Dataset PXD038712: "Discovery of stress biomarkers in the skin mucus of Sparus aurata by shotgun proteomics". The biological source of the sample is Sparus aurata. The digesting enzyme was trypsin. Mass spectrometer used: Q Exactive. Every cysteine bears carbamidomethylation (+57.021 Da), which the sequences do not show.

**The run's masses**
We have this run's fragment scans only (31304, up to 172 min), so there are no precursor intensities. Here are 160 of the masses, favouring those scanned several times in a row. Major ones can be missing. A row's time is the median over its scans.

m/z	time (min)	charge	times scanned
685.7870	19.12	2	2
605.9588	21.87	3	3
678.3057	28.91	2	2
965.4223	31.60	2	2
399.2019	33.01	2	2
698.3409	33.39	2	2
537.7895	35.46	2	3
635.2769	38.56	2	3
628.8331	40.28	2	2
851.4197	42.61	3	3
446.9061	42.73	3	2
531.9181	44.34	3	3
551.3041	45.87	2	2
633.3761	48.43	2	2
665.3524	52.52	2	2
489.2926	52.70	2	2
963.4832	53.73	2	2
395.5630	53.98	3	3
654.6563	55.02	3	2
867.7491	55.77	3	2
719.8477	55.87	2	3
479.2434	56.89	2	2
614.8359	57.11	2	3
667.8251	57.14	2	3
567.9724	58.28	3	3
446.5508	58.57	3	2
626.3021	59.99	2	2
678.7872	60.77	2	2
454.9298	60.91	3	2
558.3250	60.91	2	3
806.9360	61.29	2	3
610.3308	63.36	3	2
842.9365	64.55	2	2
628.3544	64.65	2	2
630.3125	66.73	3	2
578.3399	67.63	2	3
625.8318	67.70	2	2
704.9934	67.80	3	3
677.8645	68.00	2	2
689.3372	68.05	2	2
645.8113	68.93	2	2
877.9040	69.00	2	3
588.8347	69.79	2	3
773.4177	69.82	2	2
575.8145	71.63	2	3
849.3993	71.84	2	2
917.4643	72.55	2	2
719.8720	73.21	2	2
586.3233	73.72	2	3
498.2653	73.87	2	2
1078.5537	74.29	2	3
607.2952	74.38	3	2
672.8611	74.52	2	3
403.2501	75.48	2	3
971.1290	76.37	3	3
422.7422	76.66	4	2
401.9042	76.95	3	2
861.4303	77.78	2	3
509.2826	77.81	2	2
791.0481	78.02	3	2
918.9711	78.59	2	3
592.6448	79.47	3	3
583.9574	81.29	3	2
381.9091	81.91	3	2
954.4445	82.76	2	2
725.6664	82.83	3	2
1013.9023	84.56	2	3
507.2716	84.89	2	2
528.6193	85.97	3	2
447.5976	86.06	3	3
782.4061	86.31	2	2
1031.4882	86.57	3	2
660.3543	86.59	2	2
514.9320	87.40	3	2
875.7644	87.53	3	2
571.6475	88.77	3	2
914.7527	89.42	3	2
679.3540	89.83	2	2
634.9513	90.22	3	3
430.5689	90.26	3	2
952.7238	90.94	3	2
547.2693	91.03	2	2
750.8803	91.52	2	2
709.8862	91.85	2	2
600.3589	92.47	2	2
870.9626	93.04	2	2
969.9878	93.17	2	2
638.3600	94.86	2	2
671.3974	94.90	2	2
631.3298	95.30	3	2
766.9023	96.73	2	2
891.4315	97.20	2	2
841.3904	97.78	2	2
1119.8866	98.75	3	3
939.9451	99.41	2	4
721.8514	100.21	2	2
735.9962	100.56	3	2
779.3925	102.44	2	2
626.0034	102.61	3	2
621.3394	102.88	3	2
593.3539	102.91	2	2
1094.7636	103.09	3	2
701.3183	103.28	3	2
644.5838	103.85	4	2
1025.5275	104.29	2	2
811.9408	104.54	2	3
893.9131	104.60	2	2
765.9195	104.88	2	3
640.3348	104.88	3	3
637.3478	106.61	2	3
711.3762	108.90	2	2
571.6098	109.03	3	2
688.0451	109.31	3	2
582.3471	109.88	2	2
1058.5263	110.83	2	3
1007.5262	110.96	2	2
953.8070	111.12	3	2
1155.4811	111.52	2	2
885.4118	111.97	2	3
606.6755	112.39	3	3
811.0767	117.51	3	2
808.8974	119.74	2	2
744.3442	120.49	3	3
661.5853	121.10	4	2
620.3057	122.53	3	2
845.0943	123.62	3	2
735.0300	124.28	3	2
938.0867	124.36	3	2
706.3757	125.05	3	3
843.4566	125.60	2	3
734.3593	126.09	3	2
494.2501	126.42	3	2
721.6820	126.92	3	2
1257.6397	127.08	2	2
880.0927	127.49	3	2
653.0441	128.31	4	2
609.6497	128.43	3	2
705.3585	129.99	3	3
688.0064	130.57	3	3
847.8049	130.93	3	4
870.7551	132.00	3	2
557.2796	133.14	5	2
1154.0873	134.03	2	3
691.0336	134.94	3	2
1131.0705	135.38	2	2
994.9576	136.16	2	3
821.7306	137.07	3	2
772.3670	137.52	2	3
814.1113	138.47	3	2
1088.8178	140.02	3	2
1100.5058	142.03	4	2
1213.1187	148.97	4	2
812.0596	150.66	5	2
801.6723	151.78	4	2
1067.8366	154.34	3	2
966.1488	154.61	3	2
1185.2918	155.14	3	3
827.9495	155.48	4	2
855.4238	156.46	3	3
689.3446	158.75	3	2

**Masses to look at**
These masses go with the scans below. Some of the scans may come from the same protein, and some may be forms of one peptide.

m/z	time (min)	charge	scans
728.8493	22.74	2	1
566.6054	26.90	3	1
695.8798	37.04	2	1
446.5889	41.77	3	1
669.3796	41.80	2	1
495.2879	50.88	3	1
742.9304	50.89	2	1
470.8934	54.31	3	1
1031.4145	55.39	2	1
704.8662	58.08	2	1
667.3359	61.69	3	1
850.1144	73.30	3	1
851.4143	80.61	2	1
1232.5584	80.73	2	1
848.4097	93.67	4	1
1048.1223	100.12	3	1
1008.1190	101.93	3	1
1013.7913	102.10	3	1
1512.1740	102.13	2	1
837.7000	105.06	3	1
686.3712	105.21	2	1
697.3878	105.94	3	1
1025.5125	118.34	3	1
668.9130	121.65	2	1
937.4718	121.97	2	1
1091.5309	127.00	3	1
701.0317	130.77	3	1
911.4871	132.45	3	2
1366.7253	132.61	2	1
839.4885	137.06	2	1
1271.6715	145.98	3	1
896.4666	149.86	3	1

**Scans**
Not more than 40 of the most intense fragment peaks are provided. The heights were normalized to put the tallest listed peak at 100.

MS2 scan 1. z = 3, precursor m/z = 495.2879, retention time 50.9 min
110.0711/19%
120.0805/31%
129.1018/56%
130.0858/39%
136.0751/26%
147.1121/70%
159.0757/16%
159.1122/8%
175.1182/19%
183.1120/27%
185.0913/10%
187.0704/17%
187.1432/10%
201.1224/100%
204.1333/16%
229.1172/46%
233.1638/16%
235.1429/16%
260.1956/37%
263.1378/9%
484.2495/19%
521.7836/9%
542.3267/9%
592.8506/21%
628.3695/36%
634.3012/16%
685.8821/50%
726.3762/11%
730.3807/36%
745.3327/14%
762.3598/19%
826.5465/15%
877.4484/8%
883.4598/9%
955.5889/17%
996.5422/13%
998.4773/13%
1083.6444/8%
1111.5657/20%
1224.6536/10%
Assignments: 147.1121 [y1+ +K], 260.1956 [y2+ +L], 187.1432 [y3++ +I], 826.5465 [y7+], 955.5889 [y8+ +E], 1083.6444 [y9+ +Q], 542.3267 [y9++], 592.8506 [y10++ +T], 628.3695 [y11++ +A], 685.8821 [y12++ +D], 229.1172 [b2+ +ID], 745.3327 [b7+], 998.4773 [b9+ +RP], 1111.5657 [b10+ +I], 1224.6536 [b11+ +I], 129.1018 [y1-H2O+], 130.0858 [y1-NH3+], 201.1224 [a2+], 159.0757 [DA-CO internal], 187.0704 [DA internal]
Best match: IDATQESRPIILK (near certain)
Protein: Crystallin beta-gamma domain containing 1a (crybg1a, A0A671W128)

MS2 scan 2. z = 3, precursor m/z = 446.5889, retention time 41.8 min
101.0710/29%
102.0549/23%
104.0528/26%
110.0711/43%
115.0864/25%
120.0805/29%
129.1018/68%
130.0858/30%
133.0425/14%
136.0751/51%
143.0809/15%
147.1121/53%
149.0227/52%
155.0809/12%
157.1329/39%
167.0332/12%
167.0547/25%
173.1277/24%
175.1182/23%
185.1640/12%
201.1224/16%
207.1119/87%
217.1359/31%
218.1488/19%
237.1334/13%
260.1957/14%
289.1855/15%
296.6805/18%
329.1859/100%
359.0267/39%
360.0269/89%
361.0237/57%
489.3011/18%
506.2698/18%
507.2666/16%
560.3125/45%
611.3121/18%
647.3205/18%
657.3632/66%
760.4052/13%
Assignments: 147.1121 [y1+ +K], 218.1488 [y2+ +A], 289.1855 [y3+ +A], 489.3011 [y5+ +SL], 143.0809 [b2+ +AA], 507.2666 [b5+ +VHQ], 129.1018 [y1-H2O+], 130.0858 [y1-NH3+], 201.1224 [y2-NH3+], 115.0864 [a2+], 101.0710 [imm Q], 110.0711 [imm H]
Best match: AAVHQLTQSLAAK (near certain)
Protein: Dihydropteridine reductase (QDPR, A0A671W1N9)

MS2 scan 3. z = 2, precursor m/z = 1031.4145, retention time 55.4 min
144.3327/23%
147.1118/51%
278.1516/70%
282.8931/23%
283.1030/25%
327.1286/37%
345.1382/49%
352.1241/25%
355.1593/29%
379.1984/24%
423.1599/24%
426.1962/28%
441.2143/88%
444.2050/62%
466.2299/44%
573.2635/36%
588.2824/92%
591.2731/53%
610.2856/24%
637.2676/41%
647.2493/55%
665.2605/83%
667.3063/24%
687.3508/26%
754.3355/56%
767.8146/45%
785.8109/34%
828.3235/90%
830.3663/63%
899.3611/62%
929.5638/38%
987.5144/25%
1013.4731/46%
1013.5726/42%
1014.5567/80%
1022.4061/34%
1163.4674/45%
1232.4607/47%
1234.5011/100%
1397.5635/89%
Assignments: 147.1118 [y1+ +K], 278.1516 [y2+ +M], 379.1984 [y3+ +T], 466.2299 [y4+ +S], 610.2856 [y6+ +GS], 667.3063 [y7+ +G], 830.3663 [y8+ +Y], 1163.4674 [y11+ +MSD], 1234.5011 [y12+ +A], 1397.5635 [y13+ +Y], 767.8146 [y14++ +H], 283.1030 [b3+ +(pyro)-QNG], 665.2605 [b7+], 828.3235 [b8+ +Y], 899.3611 [b9+ +A], 1232.4607 [b12+ +MSD], 352.1241 [b4-H2O+], 423.1599 [b5-H2O+], 647.2493 [b7-H2O+], 637.2676 [a7+], 1022.4061 [p-H2O++]
Best match: (pyro)-QNGSASHYAMSDYGGSSTMK (near certain)
Protein: Plakophilin 3a (PKP3, A0A671U4I6)

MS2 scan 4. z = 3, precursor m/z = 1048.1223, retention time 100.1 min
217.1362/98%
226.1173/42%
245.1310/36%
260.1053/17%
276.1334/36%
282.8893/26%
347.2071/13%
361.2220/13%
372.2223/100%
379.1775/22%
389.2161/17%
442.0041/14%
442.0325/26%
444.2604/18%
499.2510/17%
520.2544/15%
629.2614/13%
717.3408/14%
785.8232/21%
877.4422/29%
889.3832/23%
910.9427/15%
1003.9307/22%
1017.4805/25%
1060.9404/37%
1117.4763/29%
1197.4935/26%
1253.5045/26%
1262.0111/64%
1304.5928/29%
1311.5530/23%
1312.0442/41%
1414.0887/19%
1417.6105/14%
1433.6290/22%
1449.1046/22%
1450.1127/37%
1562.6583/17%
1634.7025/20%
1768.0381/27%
Assignments: 372.2223 [y3+ +PQK], 717.3408 [y6+ +ESE], 889.3832 [y8+ +GD], 1017.4805 [y9+ +K], 1304.5928 [y12+ +GTE], 1433.6290 [y13+ +E], 1562.6583 [y14+ +E], 1060.9404 [y19++], 1117.4763 [y20++ +L], 1197.4935 [y21++ +C], 1262.0111 [y22++ +E], 1311.5530 [y23++ +V], 1449.1046 [y26++ +AGF], 245.1310 [b2+ +LM], 520.2544 [b5+ +AGF], 1253.5045 [y22-NH3++], 1312.0442 [b24-H2O++], 217.1362 [a2+], 226.1173 [PQ internal], 260.1053 [MAG internal], 276.1334 [AGF internal]
Best match: LMAGFVECLDNEEAEEGTEKGDESEPQK selected as M+1 (very likely)
Protein: Nucleoporin 205 (NUP205, A0A671U7X7)

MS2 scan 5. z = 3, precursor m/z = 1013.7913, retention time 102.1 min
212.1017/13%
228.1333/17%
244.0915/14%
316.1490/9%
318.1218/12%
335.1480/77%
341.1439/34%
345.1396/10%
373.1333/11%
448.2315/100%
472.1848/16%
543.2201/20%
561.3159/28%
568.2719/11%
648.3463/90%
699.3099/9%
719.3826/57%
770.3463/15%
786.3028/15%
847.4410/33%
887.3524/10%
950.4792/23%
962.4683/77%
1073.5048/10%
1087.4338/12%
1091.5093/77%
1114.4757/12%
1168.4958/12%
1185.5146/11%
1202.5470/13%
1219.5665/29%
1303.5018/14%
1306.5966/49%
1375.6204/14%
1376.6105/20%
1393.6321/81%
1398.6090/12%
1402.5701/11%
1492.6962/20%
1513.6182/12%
Assignments: 335.1480 [y2+ +CR], 448.2315 [y3+ +I], 561.3159 [y4+ +I], 648.3463 [y5+ +S], 719.3826 [y6+ +A], 847.4410 [y7+ +Q], 962.4683 [y8+ +D], 1091.5093 [y9+ +E], 1219.5665 [y10+ +Q], 1306.5966 [y11+ +S], 1393.6321 [y12+ +S], 1492.6962 [y13+ +V], 228.1333 [b2+ +NL], 568.2719 [b5+ +PNE], 318.1218 [y2-NH3+], 1073.5048 [y9-H2O+], 1202.5470 [y10-NH3+], 1375.6204 [y12-H2O+], 1376.6105 [y12-NH3+], 212.1017 [PN internal], 244.0915 [NE internal], 316.1490 [SEV internal], 341.1439 [PNE internal], 345.1396 [NET internal], 373.1333 [QED internal]
Best match: NLPNEM(ox)ANETAESEVSSQEDQASIICR selected as M+1 (very likely)
Protein: Crystallin beta-gamma domain containing 1a (crybg1a, A0A671W128)

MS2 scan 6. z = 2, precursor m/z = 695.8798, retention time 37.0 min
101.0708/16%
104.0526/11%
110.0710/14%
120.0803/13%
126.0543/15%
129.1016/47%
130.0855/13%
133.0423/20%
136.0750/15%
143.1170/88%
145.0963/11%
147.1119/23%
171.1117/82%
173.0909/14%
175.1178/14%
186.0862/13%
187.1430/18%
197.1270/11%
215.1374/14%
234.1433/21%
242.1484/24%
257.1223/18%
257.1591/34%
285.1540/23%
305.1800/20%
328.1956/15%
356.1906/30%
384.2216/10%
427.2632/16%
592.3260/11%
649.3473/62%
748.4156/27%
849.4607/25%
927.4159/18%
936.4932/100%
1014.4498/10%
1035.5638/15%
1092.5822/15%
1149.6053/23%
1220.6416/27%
Assignments: 147.1119 [y1+ +K], 234.1433 [y2+ +S], 305.1800 [y3+ +A], 592.3260 [y6+ +STV], 649.3473 [y7+ +G], 748.4156 [y8+ +V], 849.4607 [y9+ +T], 936.4932 [y10+ +S], 1035.5638 [y11+ +V], 1092.5822 [y12+ +G], 1149.6053 [y13+ +G], 1220.6416 [y14+ +A], 171.1117 [b2+ +AV], 242.1484 [b3+ +A], 356.1906 [b5+ +GG], 129.1016 [y1-H2O+], 130.0855 [y1-NH3+], 143.1170 [a2+], 328.1956 [a5+], 186.0862 [AGG internal], 285.1540 [VAGG internal]
Best match: AVAGGVSTVGSTVASK (near certain)
Protein: Zgc:153675 (zgc:153675, A0A671XZS8)

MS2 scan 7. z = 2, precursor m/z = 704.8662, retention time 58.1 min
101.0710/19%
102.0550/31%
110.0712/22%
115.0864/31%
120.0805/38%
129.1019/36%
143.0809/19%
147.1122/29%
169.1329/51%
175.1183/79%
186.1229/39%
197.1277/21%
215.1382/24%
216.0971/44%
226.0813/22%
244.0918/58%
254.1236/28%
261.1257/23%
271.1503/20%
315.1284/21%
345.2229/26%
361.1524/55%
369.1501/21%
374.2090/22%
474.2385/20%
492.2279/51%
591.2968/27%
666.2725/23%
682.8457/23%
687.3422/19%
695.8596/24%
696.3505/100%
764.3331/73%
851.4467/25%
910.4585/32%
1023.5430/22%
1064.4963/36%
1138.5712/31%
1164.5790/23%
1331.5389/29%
Assignments: 175.1183 [y1+ +R], 345.2229 [y3+ +VA], 910.4585 [y8+], 1023.5430 [y9+ +L], 1138.5712 [y10+ +D], 271.1503 [b2+ +NR], 687.3422 [b6+], 1064.4963 [b9+ +FTE], 254.1236 [b2-NH3+], 369.1501 [b3-NH3+], 695.8596 [p-H2O++], 696.3505 [p-NH3++], 102.0550 [imm E], 120.0805 [imm F]
Best match: NRDLSTFTEVAR (very likely)
Protein: Plakophilin 3a (PKP3, A0A671U4I6)
Likely interfering peptide: NEANQFLVSEEK/2 at m/z 704.34, with 147.1122 [y1+], 244.0918 [b2+], 315.1284 [b3+], 492.2279 [y4+], 591.2968 [y5+], 851.4467 [y7+], 1164.5790 [y10+]

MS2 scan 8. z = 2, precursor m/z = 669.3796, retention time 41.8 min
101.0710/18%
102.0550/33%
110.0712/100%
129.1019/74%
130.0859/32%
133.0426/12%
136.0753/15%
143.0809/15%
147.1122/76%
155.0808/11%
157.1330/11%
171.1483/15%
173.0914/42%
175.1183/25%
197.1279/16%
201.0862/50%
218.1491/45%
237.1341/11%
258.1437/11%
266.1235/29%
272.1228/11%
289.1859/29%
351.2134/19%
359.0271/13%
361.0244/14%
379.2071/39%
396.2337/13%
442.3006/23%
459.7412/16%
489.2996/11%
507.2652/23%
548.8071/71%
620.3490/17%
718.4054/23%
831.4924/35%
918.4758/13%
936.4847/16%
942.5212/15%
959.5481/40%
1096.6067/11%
Same neutral mass as scan 2, in a different charge state and at about the same time. Recurring here: scan 2's b2+, b5+, y1+, y2+, y3+ and y5+.
Assignments: 147.1122 [y1+ +K], 218.1491 [y2+ +A], 289.1859 [y3+ +A], 489.2996 [y5+ +SL], 718.4054 [y7+ +TQ], 831.4924 [y8+ +L], 959.5481 [y9+ +Q], 1096.6067 [y10+ +H], 548.8071 [y10++], 143.0809 [b2+ +AA], 379.2071 [b4+ +VH], 507.2652 [b5+ +Q], 620.3490 [b6+ +L], 936.4847 [b9+ +TQS], 129.1019 [y1-H2O+], 130.0859 [y1-NH3+], 942.5212 [y9-NH3+], 918.4758 [b9-H2O+], 459.7412 [b9-H2O++], 351.2134 [a4+], 237.1341 [VH internal], 266.1235 [HQ internal], 101.0710 [imm Q], 110.0712 [imm H]
Best match: AAVHQLTQSLAAK (near certain)
Protein: Dihydropteridine reductase (QDPR, A0A671W1N9)

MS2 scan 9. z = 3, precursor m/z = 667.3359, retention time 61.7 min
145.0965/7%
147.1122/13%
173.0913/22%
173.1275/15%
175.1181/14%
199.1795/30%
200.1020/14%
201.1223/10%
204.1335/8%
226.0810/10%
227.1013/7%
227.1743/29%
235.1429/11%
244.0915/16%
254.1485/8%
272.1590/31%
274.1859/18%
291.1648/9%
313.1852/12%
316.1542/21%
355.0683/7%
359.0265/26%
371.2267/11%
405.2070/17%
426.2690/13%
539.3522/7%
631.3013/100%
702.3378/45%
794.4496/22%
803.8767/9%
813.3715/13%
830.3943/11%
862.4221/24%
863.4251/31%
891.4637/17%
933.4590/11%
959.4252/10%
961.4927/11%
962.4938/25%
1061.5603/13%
Assignments: 147.1122 [y1+ +K], 204.1335 [y2+ +G], 291.1648 [y3+ +S], 405.2070 [y4+ +N], 631.3013 [y6+ +PE], 316.1542 [y6++], 702.3378 [y7+ +A], 830.3943 [y8+ +Q], 227.1743 [b2+ +IL], 426.2690 [b4+ +AQ], 539.3522 [b5+ +L], 813.3715 [y8-NH3+], 199.1795 [a2+], 200.1020 [AQ internal], 226.0810 [EN-H2O internal], 227.1013 [PE internal], 244.0915 [EN internal], 254.1485 [LTG-H2O internal], 272.1590 [LTG internal], 313.1852 [LAQ internal]
Best match: ILAQLTGTENEQAPENSGK (near certain)
Protein: PDZ and LIM domain 5b (PDLIM5, A0A671XU18)

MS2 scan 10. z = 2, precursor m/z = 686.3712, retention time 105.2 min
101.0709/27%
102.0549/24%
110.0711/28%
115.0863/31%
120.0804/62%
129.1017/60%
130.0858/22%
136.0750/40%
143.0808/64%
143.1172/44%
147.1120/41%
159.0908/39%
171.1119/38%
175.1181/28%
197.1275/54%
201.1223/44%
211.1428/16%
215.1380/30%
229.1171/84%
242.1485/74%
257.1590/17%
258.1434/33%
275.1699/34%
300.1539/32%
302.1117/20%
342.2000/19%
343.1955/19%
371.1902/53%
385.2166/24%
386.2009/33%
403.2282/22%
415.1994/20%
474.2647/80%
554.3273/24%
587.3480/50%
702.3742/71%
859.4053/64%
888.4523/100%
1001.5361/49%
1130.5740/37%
Assignments: 147.1120 [y1+ +K], 275.1699 [y2+ +Q], 403.2282 [y3+ +Q], 474.2647 [y4+ +A], 587.3480 [y5+ +I], 702.3742 [y6+ +D], 888.4523 [y7+ +W], 1001.5361 [y8+ +L], 1130.5740 [y9+ +E], 143.0808 [b2+ +AA], 242.1485 [b3+ +V], 371.1902 [b4+ +E], 129.1017 [y1-H2O+], 130.0858 [y1-NH3+], 257.1590 [y2-H2O+], 258.1434 [y2-NH3+], 385.2166 [y3-H2O+], 386.2009 [y3-NH3+], 115.0863 [a2+], 343.1955 [a4+], 143.1172 [AV-CO internal], 171.1119 [AV internal], 201.1223 [VE-CO internal], 229.1171 [VE internal], 300.1539 [AVE internal], 302.1117 [WD internal], 342.2000 [VEL internal], 101.0709 [imm Q], 102.0549 [imm E], 159.0908 [imm W]
Best match: AAVELWDIAQQK (very likely)
Protein: Biliverdin reductase A (blvra, A0A671UCA6)

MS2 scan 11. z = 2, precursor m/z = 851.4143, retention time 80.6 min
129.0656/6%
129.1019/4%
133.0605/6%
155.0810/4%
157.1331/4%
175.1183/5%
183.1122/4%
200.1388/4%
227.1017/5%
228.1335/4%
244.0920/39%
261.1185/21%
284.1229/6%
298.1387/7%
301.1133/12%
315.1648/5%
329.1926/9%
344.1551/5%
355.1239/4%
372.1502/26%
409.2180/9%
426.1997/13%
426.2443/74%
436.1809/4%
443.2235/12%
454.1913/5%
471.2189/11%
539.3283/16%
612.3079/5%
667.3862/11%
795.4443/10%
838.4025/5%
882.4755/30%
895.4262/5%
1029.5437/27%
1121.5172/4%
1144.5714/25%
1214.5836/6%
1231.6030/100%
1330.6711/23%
Assignments: 175.1183 [y1+ +R], 329.1926 [y3+ +GP], 426.2443 [y4+ +P], 539.3283 [y5+ +L], 667.3862 [y6+ +Q], 795.4443 [y7+ +Q], 882.4755 [y8+ +S], 1029.5437 [y9+ +F], 1144.5714 [y10+ +D], 1231.6030 [y11+ +S], 1330.6711 [y12+ +V], 129.0656 [b2+ +AG], 244.0920 [b3+ +D], 372.1502 [b4+ +Q], 471.2189 [b5+ +V], 409.2180 [y4-NH3+], 1214.5836 [y11-NH3+], 355.1239 [b4-NH3+], 454.1913 [b5-NH3+], 344.1551 [a4+], 443.2235 [a5+], 155.0810 [PG internal], 200.1388 [QV-CO internal], 228.1335 [QV internal], 301.1133 [GDQ internal], 315.1648 [QVS internal]
Best match: AGDQVSDFSQQLPGPR (near certain)
Protein: selenide, water dikinase (SEPHS2, A0A671TV49)

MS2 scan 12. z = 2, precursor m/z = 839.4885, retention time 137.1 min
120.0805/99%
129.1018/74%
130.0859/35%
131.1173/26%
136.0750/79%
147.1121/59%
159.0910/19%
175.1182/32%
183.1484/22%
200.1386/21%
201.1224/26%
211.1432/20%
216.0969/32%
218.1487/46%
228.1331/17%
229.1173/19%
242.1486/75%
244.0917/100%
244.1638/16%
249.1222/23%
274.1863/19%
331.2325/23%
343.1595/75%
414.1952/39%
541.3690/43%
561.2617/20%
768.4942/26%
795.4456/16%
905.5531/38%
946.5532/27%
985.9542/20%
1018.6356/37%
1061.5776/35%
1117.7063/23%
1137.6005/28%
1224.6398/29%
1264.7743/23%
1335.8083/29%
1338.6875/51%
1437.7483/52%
Assignments: 147.1121 [y1+ +K], 218.1487 [y2+ +A], 331.2325 [y3+ +I], 541.3690 [y5+ +PI], 768.4942 [y7+ +NL], 905.5531 [y8+ +H], 1018.6356 [y9+ +I], 1117.7063 [y10+ +V], 1264.7743 [y11+ +F], 1335.8083 [y12+ +A], 244.0917 [b2+ +NE], 343.1595 [b3+ +V], 414.1952 [b4+ +A], 561.2617 [b5+ +F], 1137.6005 [b10+], 129.1018 [y1-H2O+], 130.0859 [y1-NH3+], 200.1386 [y2-H2O+], 201.1224 [y2-NH3+], 216.0969 [a2+], 183.1484 [LP-CO internal], 211.1432 [LP internal], 228.1331 [NL internal], 229.1173 [EV internal], 120.0805 [imm F]
Best match: NEVAFVIHNLPIIAK (near certain)
Protein: selenide, water dikinase (SEPHS2, A0A671TV49)

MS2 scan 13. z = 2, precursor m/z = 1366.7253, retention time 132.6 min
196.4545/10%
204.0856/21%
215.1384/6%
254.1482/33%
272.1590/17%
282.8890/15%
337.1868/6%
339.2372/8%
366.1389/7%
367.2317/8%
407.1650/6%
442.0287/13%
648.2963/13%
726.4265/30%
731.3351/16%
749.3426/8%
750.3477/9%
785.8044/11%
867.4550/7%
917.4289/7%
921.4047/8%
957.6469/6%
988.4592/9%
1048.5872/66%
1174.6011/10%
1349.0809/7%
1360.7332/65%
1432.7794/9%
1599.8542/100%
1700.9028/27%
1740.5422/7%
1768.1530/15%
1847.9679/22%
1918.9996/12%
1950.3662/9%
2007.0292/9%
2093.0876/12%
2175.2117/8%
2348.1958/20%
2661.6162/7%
Assignments: 726.4265 [y6+], 1048.5872 [y9+ +PPQ], 1360.7332 [y12+ +PSQ], 1599.8542 [y15+ +PAA], 1700.9028 [y16+ +T], 1847.9679 [y17+ +F], 1918.9996 [y18+ +A], 2093.0876 [y20+ +SS], 1174.6011 [y23++ +PSA], 272.1590 [b3+ +VAT], 2007.0292 [b21+], 2348.1958 [b24+ +PPF], 254.1482 [b3-H2O+], 367.2317 [b4-H2O+], 867.4550 [b10-H2O+], 215.1384 [TI internal], 337.1868 [PAAP internal]
Best match: VATIPSASSAFTPAAPSQPPQPPFPLR (very likely)
Protein: PDZ and LIM domain 5b (PDLIM5, A0A671XU18)

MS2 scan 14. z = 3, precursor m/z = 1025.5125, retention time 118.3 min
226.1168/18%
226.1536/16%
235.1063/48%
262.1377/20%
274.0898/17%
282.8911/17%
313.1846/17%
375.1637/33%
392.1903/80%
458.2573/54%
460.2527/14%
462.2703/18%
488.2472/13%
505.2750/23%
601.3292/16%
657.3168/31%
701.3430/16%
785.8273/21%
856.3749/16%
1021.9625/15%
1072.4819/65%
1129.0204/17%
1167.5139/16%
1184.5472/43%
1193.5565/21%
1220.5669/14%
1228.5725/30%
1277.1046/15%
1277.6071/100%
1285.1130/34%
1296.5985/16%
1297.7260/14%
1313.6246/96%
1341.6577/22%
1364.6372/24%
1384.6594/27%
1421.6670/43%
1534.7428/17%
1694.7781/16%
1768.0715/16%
Assignments: 262.1377 [y2+ +DK], 458.2573 [y4+ +PV], 701.3430 [y6+ +NE], 1313.6246 [y12+], 657.3168 [y12++], 1384.6594 [y13+ +A], 1021.9625 [y19++], 1072.4819 [y20++ +T], 1129.0204 [y21++ +L], 1228.5725 [y23++ +AQ], 1285.1130 [y24++ +L], 1341.6577 [y25++ +I], 235.1063 [b2+ +SF], 1296.5985 [y12-NH3+], 1184.5472 [y22-NH3++], 313.1846 [LAQ internal]
Best match: SFRILAQLTGTENEQAPENSGKNEPVDK selected as M+2 (very likely)
Protein: PDZ and LIM domain 5b (PDLIM5, A0A671XU18)

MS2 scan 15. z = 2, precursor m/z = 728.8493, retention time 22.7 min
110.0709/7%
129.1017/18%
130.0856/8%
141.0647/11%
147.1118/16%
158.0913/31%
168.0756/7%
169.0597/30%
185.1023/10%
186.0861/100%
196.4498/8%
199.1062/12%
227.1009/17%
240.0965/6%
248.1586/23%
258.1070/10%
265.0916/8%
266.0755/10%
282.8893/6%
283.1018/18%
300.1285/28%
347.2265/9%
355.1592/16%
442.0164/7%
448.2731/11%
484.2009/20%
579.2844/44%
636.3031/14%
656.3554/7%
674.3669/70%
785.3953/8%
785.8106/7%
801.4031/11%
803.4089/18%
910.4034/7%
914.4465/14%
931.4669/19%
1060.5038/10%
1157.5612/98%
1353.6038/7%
Assignments: 147.1118 [y1+ +K], 248.1586 [y2+ +T], 347.2265 [y3+ +V], 448.2731 [y4+ +T], 674.3669 [y6+ +PE], 803.4089 [y7+ +E], 931.4669 [y8+ +Q], 1060.5038 [y9+ +E], 1157.5612 [y10+ +P], 579.2844 [y10++], 636.3031 [y11++ +N], 186.0861 [b2+ +NA], 300.1285 [b3+ +N], 129.1017 [y1-H2O+], 130.0856 [y1-NH3+], 656.3554 [y6-H2O+], 785.3953 [y7-H2O+], 914.4465 [y8-NH3+], 168.0756 [b2-H2O+], 169.0597 [b2-NH3+], 283.1018 [b3-NH3+], 158.0913 [a2+], 199.1062 [PE-CO internal], 227.1009 [PE internal], 240.0965 [EQ-H2O internal], 258.1070 [EQ internal], 355.1592 [PEQ internal], 484.2009 [PEQE internal]
Best match: NANPEQEPETVTK (near certain)
Protein: Crystallin beta-gamma domain containing 1a (crybg1a, A0A671W128)

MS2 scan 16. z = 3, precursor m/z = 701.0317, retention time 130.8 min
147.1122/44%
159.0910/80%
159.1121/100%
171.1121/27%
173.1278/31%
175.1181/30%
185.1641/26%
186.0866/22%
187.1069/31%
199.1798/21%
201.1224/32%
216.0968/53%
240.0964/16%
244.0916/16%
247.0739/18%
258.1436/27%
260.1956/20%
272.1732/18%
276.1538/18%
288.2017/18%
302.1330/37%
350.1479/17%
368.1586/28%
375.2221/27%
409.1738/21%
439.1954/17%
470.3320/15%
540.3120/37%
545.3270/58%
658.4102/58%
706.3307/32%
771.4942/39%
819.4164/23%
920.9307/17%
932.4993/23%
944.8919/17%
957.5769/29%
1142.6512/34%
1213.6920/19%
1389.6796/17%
Assignments: 147.1122 [y1+ +K], 276.1538 [y2+ +E], 375.2221 [y3+ +V], 545.3270 [y5+ +GI], 658.4102 [y6+ +I], 771.4942 [y7+ +I], 957.5769 [y8+ +W], 1142.6512 [y11+ +GGA], 1213.6920 [y12+ +A], 216.0968 [b2+ +SQ], 258.1436 [y2-H2O+], 186.0866 [GQ internal], 159.0910 [imm W]
Best match: SQSSGAGGQGAAGGAWIIGIVEK (very likely)
Protein: selenide, water dikinase (SEPHS2, A0A671TV49)
Likely interfering peptide: VADDEALNEDVLLSMGFHK/3 at m/z 701.67, with 171.1121 [b2+], 706.3307 [y6+], 819.4164 [y7+], 932.4993 [y8+], 1389.6796 [y12+]

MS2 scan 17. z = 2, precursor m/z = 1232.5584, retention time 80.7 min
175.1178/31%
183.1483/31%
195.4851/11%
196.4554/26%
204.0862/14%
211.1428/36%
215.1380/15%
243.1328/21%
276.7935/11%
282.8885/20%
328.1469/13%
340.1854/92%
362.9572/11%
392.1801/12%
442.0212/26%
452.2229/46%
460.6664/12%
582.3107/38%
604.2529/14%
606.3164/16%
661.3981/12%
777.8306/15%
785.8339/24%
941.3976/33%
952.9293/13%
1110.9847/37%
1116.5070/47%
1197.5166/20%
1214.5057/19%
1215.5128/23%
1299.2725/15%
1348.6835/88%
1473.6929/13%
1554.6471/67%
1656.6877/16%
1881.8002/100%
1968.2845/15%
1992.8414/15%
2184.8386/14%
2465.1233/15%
Assignments: no ion series assigned
Best match: not identified

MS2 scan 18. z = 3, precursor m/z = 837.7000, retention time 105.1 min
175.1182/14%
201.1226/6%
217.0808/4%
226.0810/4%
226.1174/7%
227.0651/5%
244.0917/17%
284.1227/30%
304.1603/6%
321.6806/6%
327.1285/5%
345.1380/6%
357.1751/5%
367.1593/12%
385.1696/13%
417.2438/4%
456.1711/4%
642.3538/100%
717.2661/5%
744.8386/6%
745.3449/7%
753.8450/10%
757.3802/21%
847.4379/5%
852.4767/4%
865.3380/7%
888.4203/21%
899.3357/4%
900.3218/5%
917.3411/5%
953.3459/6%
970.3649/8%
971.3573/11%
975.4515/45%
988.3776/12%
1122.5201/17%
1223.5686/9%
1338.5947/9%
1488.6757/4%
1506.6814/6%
Assignments: 175.1182 [y1+ +R], 304.1603 [y2+ +E], 417.2438 [y3+ +L], 642.3538 [y5+ +PQ], 321.6806 [y5++], 757.3802 [y6+ +D], 888.4203 [y7+ +M], 975.4515 [y8+ +S], 1122.5201 [y9+ +F], 1223.5686 [y10+ +T], 1338.5947 [y11+ +D], 244.0917 [b2+ +DQ], 345.1380 [b3+ +T], 717.2661 [b6+ +ENE], 917.3411 [b8+ +EA], 988.3776 [b9+ +A], 226.0810 [b2-H2O+], 227.0651 [b2-NH3+], 327.1285 [b3-H2O+], 456.1711 [b4-H2O+], 899.3357 [b8-H2O+], 900.3218 [b8-NH3+], 970.3649 [b9-H2O+], 971.3573 [b9-NH3+], 217.0808 [DT internal], 226.1174 [PQ internal], 385.1696 [EAAP(ox) internal]
Best match: DQTENEEAAP(ox)ADTFSMDPQLER selected as M+1 (very likely)
Protein: Dynamin-2 (DNM2, A0A671YUL6)

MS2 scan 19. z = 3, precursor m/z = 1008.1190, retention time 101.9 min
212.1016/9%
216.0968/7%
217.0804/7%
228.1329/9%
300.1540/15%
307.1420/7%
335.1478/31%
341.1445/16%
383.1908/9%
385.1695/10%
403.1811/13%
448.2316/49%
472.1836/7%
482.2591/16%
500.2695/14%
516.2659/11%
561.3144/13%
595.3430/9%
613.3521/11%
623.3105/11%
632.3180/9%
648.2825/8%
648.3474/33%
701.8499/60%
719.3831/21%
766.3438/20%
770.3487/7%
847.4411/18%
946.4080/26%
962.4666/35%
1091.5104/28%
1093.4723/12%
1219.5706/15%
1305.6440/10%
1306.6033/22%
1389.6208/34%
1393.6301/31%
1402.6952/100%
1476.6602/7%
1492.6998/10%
Assignments: 335.1478 [y2+ +CR], 448.2316 [y3+ +I], 561.3144 [y4+ +I], 648.3474 [y5+ +S], 719.3831 [y6+ +A], 847.4411 [y7+ +Q], 962.4666 [y8+ +D], 1091.5104 [y9+ +E], 1219.5706 [y10+ +Q], 1306.6033 [y11+ +S], 1393.6301 [y12+ +S], 1492.6998 [y13+ +V], 228.1329 [b2+ +NL], 770.3487 [b7+], 946.4080 [y17-NH3++], 212.1016 [PN internal], 216.0968 [SQ internal], 217.0804 [ES internal], 341.1445 [PNE internal], 403.1811 [SEVS internal], 472.1836 [PNEM internal]
Best match: NLPNEMANETAESEVSSQEDQASIICR (near certain)
Protein: Crystallin beta-gamma domain containing 1a (crybg1a, A0A671W128)
Likely interfering peptide: TVIGELPPASSGSALAASVCK/2 at m/z 1008.03, with 307.1420 [y2+], 500.2695 [b5+], 613.3521 [b6+], 1305.6440 [y14+], 1402.6952 [y15+]

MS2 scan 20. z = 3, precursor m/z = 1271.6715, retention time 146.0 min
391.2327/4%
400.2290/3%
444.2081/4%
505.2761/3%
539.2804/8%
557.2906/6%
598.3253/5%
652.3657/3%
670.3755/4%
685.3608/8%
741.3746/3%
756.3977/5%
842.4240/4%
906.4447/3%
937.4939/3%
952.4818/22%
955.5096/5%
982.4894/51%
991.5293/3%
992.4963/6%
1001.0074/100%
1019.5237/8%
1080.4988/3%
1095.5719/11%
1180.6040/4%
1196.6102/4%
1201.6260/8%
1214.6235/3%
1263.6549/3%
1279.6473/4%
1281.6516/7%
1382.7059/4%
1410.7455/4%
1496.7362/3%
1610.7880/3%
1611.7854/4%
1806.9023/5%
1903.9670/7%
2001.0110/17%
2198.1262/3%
Assignments: 400.2290 [y3+ +PQR], 598.3253 [y5+ +PT], 685.3608 [y6+ +S], 756.3977 [y7+ +A], 982.4894 [y9+ +PE], 1095.5719 [y10+ +I], 1281.6516 [y11+ +W], 1382.7059 [y12+ +T], 1496.7362 [y13+ +N], 1610.7880 [y14+ +N], 1806.9023 [y16+ +PV], 1903.9670 [y17+ +P], 952.4818 [y17++], 2001.0110 [y18+ +P], 1001.0074 [y18++], 444.2081 [b4+], 557.2906 [b5+ +I], 670.3755 [b6+ +I], 842.4240 [b8+ +GD], 955.5096 [b9+ +I], 1214.6235 [b12+ +SAT], 1263.6549 [y11-H2O+], 992.4963 [y18-NH3++], 539.2804 [b5-H2O+], 652.3657 [b6-H2O+], 937.4939 [b9-H2O+], 1196.6102 [b12-H2O+], 1410.7455 [b14-H2O+], 391.2327 [PVPP internal], 505.2761 [PPPVN internal], 1611.7854 [y14+ iso1]
Best match: ESLNIIGDISATTISTPVPPPVNNTWIPEASPTPQR (very likely)
Protein: Dynamin-2 (DNM2, A0A671YUL6)

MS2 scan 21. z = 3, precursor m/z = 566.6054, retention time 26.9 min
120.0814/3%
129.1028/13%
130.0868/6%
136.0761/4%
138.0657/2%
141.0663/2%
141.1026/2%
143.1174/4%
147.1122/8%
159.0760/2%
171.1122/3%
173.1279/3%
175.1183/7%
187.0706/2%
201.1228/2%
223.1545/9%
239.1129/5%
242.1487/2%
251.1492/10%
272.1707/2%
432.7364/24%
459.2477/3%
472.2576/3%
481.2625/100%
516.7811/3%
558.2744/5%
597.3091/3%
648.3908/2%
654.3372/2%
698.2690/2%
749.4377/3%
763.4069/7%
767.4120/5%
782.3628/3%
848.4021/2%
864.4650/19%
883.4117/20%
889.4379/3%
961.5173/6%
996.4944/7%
Assignments: 147.1122 [y1+ +K], 648.3908 [y6+], 749.4377 [y7+ +T], 239.1129 [b2+ +HT], 698.2690 [b7+], 129.1028 [y1-H2O+], 130.0868 [y1-NH3+]
Best match: HTEGSADNHTTLSSLK (very likely)
Protein: Crystallin beta-gamma domain containing 1a (crybg1a, A0A671W128)

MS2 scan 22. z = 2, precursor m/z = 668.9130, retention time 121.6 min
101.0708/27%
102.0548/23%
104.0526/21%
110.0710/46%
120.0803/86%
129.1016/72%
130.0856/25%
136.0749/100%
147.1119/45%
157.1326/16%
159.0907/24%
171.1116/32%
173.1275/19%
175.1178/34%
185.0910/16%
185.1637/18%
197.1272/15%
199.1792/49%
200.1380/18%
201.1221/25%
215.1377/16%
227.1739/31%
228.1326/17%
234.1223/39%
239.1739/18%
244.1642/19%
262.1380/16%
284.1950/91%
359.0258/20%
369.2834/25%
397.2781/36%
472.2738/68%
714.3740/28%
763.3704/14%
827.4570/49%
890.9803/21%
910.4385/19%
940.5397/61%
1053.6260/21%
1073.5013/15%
Assignments: 147.1119 [y1+ +K], 262.1380 [y2+ +D], 472.2738 [y4+ +PL], 714.3740 [y6+ +NQ], 827.4570 [y7+ +L], 940.5397 [y8+ +I], 1053.6260 [y9+ +I], 171.1116 [b2+ +IG], 284.1950 [b3+ +L], 397.2781 [b4+ +I], 129.1016 [y1-H2O+], 130.0856 [y1-NH3+], 369.2834 [a4+], 101.0708 [imm Q]
Best match: IGLIILNQPLDK (near certain)
Protein: Thiamine pyrophosphokinase (tpk1, A0A671VZ59)

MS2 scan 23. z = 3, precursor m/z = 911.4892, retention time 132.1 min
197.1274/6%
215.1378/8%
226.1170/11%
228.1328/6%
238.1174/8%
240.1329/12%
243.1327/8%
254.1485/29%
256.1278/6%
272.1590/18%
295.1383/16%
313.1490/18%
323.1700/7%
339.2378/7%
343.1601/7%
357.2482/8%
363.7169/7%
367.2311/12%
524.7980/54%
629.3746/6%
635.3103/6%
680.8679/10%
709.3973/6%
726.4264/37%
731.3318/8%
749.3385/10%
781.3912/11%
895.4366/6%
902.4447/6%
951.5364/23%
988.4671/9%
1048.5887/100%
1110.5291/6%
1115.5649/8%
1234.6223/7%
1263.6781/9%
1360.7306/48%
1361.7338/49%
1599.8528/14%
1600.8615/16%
The same neutral mass as scan 13, in a different charge state. The peaks in common include scan 13's b3+, y6+, y9+, y12+ and y15+.
Assignments: 629.3746 [y5+], 726.4264 [y6+ +P], 363.7169 [y6++], 951.5364 [y8+ +PQ], 1048.5887 [y9+ +P], 524.7980 [y9++], 1263.6781 [y11+ +SQ], 1360.7306 [y12+ +P], 680.8679 [y12++], 1599.8528 [y15+ +PAA], 272.1590 [b3+ +VAT], 254.1485 [b3-H2O+], 367.2311 [b4-H2O+], 1115.5649 [b12-H2O+], 197.1274 [TI-H2O internal], 215.1378 [TI internal], 226.1170 [QP internal], 238.1174 [PSA-H2O internal], 240.1329 [PAA internal], 256.1278 [PSA internal], 295.1383 [PSQ-H2O internal], 313.1490 [PSQ internal], 323.1700 [QPP internal], 343.1601 [PSAS internal], 635.3103 [PSQPPQ internal], 1361.7338 [y12+ iso1], 1600.8615 [y15+ iso1]
Best match: VATIPSASSAFTPAAPSQPPQPPFPLR (very likely)
Protein: PDZ and LIM domain 5b (PDLIM5, A0A671XU18)

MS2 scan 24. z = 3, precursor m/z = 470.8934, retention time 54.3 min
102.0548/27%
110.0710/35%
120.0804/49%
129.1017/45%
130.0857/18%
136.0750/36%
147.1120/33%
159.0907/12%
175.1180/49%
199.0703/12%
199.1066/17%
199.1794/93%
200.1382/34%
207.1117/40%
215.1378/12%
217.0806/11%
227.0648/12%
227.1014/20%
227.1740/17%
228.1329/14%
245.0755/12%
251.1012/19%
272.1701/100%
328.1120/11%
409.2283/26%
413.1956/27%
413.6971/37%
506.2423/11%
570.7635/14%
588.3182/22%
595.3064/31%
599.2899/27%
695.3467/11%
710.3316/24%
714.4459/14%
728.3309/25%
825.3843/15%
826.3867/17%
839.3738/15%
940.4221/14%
Assignments: 175.1180 [y1+ +R], 272.1701 [y2+ +P], 409.2283 [y3+ +H], 595.3064 [y4+ +W], 710.3316 [y5+ +D], 839.3738 [y6+ +E], 940.4221 [y7+ +T], 227.1740 [b2+ +LI], 199.1794 [a2+], 102.0548 [imm E], 110.0710 [imm H], 159.0907 [imm W]
Best match: LIEDTEDWHPR (near certain)
Protein: PDZ and LIM domain 5b (PDLIM5, A0A671XU18)

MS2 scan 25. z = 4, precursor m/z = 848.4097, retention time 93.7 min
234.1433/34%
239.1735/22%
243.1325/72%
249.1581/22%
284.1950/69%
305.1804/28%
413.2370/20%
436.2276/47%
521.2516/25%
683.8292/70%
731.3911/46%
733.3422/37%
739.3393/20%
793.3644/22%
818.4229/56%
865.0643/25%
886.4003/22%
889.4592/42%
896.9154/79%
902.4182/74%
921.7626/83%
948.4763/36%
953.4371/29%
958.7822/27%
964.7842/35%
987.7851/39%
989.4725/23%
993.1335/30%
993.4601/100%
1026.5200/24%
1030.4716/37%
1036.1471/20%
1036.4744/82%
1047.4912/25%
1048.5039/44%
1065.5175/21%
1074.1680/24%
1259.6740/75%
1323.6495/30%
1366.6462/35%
Assignments: 234.1433 [y2+ +SK], 305.1804 [y3+ +A], 521.2516 [y5+ +SE], 731.3911 [y7+ +PL], 818.4229 [y8+ +S], 889.4592 [y9+ +A], 1026.5200 [y10+ +H], 1366.6462 [y13+ +PEN], 683.8292 [y13++], 896.9154 [y17++], 989.4725 [y19++ +GK], 865.0643 [y24+++], 921.7626 [y26+++ +GL], 993.4601 [y28+++ +SQ], 1036.4744 [y29+++ +E], 1074.1680 [y30+++ +L], 284.1950 [b3+ +GLL], 413.2370 [b4+ +E], 436.2276 [y9-H2O++], 739.3393 [y14-H2O++], 243.1325 [LE internal]
Best match: GLLESQGLSEHFN(deam)GKPAEEPENHASPLSEASK (likely); alternatively GLLESQGLSEHFNGKPAEEPENHASPLSEASK selected as M+1 (long shot)
Deamidation and a 13C precursor both add about 1 Da.
Protein: PDZ and LIM domain 5b (PDLIM5, A0A671XU18)

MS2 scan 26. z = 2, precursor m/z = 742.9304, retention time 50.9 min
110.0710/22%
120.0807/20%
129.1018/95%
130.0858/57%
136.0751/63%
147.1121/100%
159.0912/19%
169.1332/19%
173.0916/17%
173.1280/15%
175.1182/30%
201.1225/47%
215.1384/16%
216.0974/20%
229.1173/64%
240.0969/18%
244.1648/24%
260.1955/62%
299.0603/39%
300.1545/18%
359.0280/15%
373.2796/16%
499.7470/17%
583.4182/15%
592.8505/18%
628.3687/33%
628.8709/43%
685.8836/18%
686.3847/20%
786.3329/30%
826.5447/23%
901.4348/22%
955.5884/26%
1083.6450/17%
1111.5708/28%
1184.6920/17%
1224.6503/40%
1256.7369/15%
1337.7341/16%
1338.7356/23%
Assignments: 147.1121 [y1+ +K], 260.1955 [y2+ +L], 373.2796 [y3+ +I], 583.4182 [y5+ +PI], 826.5447 [y7+ +SR], 955.5884 [y8+ +E], 1083.6450 [y9+ +Q], 1184.6920 [y10+ +T], 592.8505 [y10++], 628.3687 [y11++ +A], 685.8836 [y12++ +D], 229.1173 [b2+ +ID], 300.1545 [b3+ +A], 901.4348 [b8+], 499.7470 [b9++ +P], 1111.5708 [b10+ +I], 1224.6503 [b11+ +I], 1337.7341 [b12+ +L], 129.1018 [y1-H2O+], 130.0858 [y1-NH3+], 201.1225 [a2+], 173.0916 [AT internal], 628.8709 [y11++ iso1], 686.3847 [y12++ iso1], 1338.7356 [b12+ iso1]
Best match: IDATQESRPIILK selected as M+1 (near certain)
Protein: Crystallin beta-gamma domain containing 1a (crybg1a, A0A671W128)

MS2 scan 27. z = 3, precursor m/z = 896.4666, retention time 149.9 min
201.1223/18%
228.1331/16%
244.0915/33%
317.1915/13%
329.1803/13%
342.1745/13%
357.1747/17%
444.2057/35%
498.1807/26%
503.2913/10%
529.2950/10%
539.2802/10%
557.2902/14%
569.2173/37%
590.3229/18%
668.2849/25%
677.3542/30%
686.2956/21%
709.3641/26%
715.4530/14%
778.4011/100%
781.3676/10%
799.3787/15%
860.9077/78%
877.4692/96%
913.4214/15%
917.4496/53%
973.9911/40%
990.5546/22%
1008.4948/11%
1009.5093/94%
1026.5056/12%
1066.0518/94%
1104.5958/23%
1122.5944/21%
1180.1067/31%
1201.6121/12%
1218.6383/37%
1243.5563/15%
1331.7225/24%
Assignments: 317.1915 [y3+ +AAR], 503.2913 [y5+ +SV], 590.3229 [y6+ +S], 677.3542 [y7+ +S], 778.4011 [y8+ +T], 877.4692 [y9+ +V], 990.5546 [y10+ +L], 1104.5958 [y11+ +N], 1218.6383 [y12+ +N], 1331.7225 [y13+ +L], 686.2956 [b7+], 799.3787 [b8+ +I], 913.4214 [b9+ +N], 1026.5056 [b10+ +I], 1243.5563 [b12+ +CG], 1201.6121 [y12-NH3+], 498.1807 [b5-H2O+], 569.2173 [b6-H2O+], 668.2849 [b7-H2O+], 781.3676 [b8-H2O+], 1008.4948 [b10-H2O+], 201.1223 [VT internal], 228.1331 [IN internal], 329.1803 [SVAA internal], 342.1745 [LNN internal]
Best match: EPSSDAVINICGILNNLVTSSSVAAR (very likely)
Protein: Plakophilin 3a (PKP3, A0A671U4I6)

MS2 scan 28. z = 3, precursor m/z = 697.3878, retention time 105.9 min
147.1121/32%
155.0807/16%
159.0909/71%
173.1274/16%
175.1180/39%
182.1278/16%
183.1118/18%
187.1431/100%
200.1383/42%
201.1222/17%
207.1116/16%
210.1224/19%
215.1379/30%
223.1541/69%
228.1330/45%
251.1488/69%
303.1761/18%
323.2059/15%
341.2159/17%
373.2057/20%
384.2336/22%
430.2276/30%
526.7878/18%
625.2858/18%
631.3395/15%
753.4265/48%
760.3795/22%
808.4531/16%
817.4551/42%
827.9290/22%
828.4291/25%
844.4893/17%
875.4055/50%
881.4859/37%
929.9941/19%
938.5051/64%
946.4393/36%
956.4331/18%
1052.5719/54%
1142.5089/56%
Assignments: 175.1180 [y1+ +R], 753.4265 [y13++], 817.4551 [y14++ +Q], 881.4859 [y15++ +Q], 938.5051 [y16++ +N], 215.1379 [b2+ +TL], 808.4531 [y14-H2O++], 929.9941 [y16-NH3++], 187.1431 [a2+]
Best match: TLNQQLTNHIRDTLPGLR (very likely)
Protein: Dynamin-2 (DNM2, A0A671YUL6)
Likely interfering peptide: HLWDYTFGPEK/2 at m/z 696.83, with 147.1121 [y1+], 251.1488 [b2+], 373.2057 [y3+], 430.2276 [y4+], 956.4331 [y8+], 1142.5089 [y9+]

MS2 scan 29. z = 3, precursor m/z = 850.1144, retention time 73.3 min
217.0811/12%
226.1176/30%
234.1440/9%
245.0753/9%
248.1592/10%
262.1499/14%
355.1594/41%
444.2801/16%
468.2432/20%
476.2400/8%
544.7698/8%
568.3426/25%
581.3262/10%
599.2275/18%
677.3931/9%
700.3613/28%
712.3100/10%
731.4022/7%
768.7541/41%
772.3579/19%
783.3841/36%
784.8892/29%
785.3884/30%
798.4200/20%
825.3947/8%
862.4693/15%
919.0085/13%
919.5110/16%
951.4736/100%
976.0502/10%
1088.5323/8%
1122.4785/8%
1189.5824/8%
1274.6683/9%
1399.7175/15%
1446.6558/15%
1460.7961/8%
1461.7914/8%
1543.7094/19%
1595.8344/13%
Assignments: 248.1592 [y2+ +TK], 783.3841 [y7+], 951.4736 [y9+ +PA], 476.2400 [y9++], 1088.5323 [y10+ +H], 544.7698 [y10++], 1189.5824 [y11+ +T], 1399.7175 [y13+ +PI], 700.3613 [y13++], 1595.8344 [y15+ +PV], 798.4200 [y15++], 862.4693 [y16++ +K], 919.0085 [y17++ +I], 768.7541 [y21+++], 245.0753 [b2+ +DE], 599.2275 [b5+ +PQE], 712.3100 [b6+ +I], 825.3947 [b7+ +I], 1460.7961 [b13+], 468.2432 [b8-H2O++], 217.0811 [a2+], 1274.6683 [p++], 226.1176 [PQ internal], 355.1594 [EPQ internal], 581.3262 [PQEII internal], 919.5110 [y17++ iso1], 1461.7914 [b13+ iso1]
Best match: DEPQEIIKPVPITHPAPSSTYTK (near certain)
Protein: PDZ and LIM domain 5b (PDLIM5, A0A671XU18)

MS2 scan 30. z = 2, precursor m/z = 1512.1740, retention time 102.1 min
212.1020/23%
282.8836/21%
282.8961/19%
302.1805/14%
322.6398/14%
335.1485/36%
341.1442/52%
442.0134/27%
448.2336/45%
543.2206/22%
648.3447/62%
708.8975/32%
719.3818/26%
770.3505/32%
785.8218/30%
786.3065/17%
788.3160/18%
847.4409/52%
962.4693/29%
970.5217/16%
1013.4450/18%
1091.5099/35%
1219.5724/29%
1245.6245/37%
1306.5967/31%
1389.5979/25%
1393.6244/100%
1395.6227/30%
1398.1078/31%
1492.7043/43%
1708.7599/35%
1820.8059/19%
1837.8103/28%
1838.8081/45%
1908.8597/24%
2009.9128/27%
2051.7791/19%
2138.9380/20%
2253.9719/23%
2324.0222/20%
Assignments: 335.1485 [y2+ +CR], 448.2336 [y3+ +I], 648.3447 [y5+ +SI], 719.3818 [y6+ +A], 847.4409 [y7+ +Q], 962.4693 [y8+ +D], 1091.5099 [y9+ +E], 1219.5724 [y10+ +Q], 1306.5967 [y11+ +S], 1393.6244 [y12+ +S], 1492.7043 [y13+ +V], 1708.7599 [y15+ +SE], 1837.8103 [y16+ +E], 1908.8597 [y17+ +A], 2009.9128 [y18+ +T], 2138.9380 [y19+ +E], 2324.0222 [y21+ +AN], 1398.1078 [y25++], 770.3505 [b7+], 1013.4450 [b9+ +NE], 1820.8059 [y16-NH3+], 1389.5979 [y25-NH3++], 212.1020 [PN internal], 341.1442 [PNE internal], 543.2206 [PNEMA internal], 1838.8081 [y16+ iso1]
Best match: NLPNEMANETAESEVSSQEDQASIICR selected as M+1 (near certain)
Protein: Crystallin beta-gamma domain containing 1a (crybg1a, A0A671W128)

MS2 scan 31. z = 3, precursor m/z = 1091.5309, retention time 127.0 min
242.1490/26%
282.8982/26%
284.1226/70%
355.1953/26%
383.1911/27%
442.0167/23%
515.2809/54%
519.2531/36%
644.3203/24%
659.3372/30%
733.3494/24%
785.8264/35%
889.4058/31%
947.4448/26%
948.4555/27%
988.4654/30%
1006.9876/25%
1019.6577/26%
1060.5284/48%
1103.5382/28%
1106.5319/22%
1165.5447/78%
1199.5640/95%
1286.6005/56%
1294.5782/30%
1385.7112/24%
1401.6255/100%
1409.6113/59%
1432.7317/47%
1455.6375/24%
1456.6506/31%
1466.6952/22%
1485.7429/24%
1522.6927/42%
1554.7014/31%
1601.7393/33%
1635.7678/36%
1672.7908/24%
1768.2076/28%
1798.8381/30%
Assignments: no ion series assigned
Best match: unknown
Several fragments fit a peptide of similar m/z: VKGEGFDVDLPSAGLNASIDSPNVNMEGPDVK/3 at m/z 1091.20, with 515.2809 [y5+], 644.3203 [y6+], 733.3494 [b7+], 889.4058 [y8+], 947.4448 [b9+], 1060.5284 [b10+], 1286.6005 [y12+], 1401.6255 [y13+], 1601.7393 [y15+], 1672.7908 [y16+]

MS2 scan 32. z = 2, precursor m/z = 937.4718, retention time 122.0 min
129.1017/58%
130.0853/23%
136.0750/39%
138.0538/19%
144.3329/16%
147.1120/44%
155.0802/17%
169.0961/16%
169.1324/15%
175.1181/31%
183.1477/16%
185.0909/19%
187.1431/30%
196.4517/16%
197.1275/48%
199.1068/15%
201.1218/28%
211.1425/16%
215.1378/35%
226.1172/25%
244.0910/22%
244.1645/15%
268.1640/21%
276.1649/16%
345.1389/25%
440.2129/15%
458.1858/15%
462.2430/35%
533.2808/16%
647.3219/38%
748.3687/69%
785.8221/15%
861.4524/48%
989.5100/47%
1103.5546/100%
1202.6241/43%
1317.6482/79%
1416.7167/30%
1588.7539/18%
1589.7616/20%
Assignments: 175.1181 [y1+ +R], 276.1649 [y2+ +T], 462.2430 [y3+ +W], 533.2808 [y4+ +A], 647.3219 [y5+ +N], 748.3687 [y6+ +T], 861.4524 [y7+ +L], 989.5100 [y8+ +Q], 1103.5546 [y9+ +N], 1202.6241 [y10+ +V], 1317.6482 [y11+ +D], 1416.7167 [y12+ +V], 1588.7539 [y14+ +GD], 215.1378 [b2+ +LT], 197.1275 [b2-H2O+], 268.1640 [b3-H2O+], 440.2129 [b5-H2O+], 187.1431 [a2+], 244.0910 [AGD internal], 345.1389 [TAGD internal], 1589.7616 [y14+ iso1]
Best match: LTAGDVDVNQLTNAWTR (near certain)
Protein: FERRY endosomal RAB5 effector complex subunit 3 (FERRY3, A0A671URY9)

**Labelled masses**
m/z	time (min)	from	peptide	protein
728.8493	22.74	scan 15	NANPEQEPETVTK	crybg1a
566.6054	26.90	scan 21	HTEGSADNHTTLSSLK	crybg1a
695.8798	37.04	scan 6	AVAGGVSTVGSTVASK	Zgc:153675 (A0A671XZS8)
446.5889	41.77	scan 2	AAVHQLTQSLAAK	QDPR
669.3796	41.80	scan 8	AAVHQLTQSLAAK	QDPR
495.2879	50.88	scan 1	IDATQESRPIILK	crybg1a
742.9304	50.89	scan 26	IDATQESRPIILK selected as M+1	crybg1a
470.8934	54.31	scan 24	LIEDTEDWHPR	PDLIM5
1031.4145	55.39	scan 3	(pyro)-QNGSASHYAMSDYGGSSTMK	PKP3
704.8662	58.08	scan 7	NRDLSTFTEVAR	PKP3
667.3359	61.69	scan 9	ILAQLTGTENEQAPENSGK	PDLIM5
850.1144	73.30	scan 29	DEPQEIIKPVPITHPAPSSTYTK	PDLIM5
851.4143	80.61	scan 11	AGDQVSDFSQQLPGPR	SEPHS2
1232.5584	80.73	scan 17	unassigned	-
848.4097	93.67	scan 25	GLLESQGLSEHFN(deam)GKPAEEPENHASPLSEASK (uncertain)	PDLIM5
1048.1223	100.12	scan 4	LMAGFVECLDNEEAEEGTEKGDESEPQK selected as M+1	NUP205
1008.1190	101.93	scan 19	NLPNEMANETAESEVSSQEDQASIICR	crybg1a
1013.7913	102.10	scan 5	NLPNEM(ox)ANETAESEVSSQEDQASIICR selected as M+1	crybg1a
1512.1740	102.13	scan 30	NLPNEMANETAESEVSSQEDQASIICR selected as M+1	crybg1a
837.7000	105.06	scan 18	DQTENEEAAP(ox)ADTFSMDPQLER selected as M+1	DNM2
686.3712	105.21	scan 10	AAVELWDIAQQK	blvra
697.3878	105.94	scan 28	TLNQQLTNHIRDTLPGLR	DNM2
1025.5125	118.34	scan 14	SFRILAQLTGTENEQAPENSGKNEPVDK selected as M+2	PDLIM5
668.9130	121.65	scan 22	IGLIILNQPLDK	tpk1
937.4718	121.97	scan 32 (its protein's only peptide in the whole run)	LTAGDVDVNQLTNAWTR	FERRY3 (rests on one peptide)
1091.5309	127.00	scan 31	unassigned	-
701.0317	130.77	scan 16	SQSSGAGGQGAAGGAWIIGIVEK	SEPHS2
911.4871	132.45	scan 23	VATIPSASSAFTPAAPSQPPQPPFPLR	PDLIM5
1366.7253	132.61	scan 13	VATIPSASSAFTPAAPSQPPQPPFPLR	PDLIM5
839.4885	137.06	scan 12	NEVAFVIHNLPIIAK	SEPHS2
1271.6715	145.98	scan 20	ESLNIIGDISATTISTPVPPPVNNTWIPEASPTPQR	DNM2
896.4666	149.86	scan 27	EPSSDAVINICGILNNLVTSSSVAAR	PKP3

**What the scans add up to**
- Scans 1, 5, 15, 19, 21, 26 and 30: 4 peptides of Crystallin beta-gamma domain containing 1a (crybg1a, A0A671W128). These scans cover residues 167-182, 491-517, 1287-1299 and 1540-1552 of its 2667 residues.
- Scans 3, 7 and 27: 3 peptides of Plakophilin 3a (PKP3, A0A671U4I6). These scans cover residues 62-81, 630-641 and 759-784 of its 847 residues.
- Scans 9, 13, 14, 23, 24, 25 and 29: 6 peptides of PDZ and LIM domain 5b (PDLIM5, A0A671XU18). These scans cover residues 96-118, 152-178, 254-285, 288-298 and 306-333 of its 628 residues.
- Scans 11, 12 and 16: 3 peptides of selenide, water dikinase (SEPHS2, A0A671TV49). These scans cover residues 65-80, 301-315 and 359-381 of its 421 residues.
- Scans 18, 20 and 28: 3 peptides of Dynamin-2 (DNM2, A0A671YUL6). These scans cover residues 280-297, 647-668 and 748-783 of its 889 residues.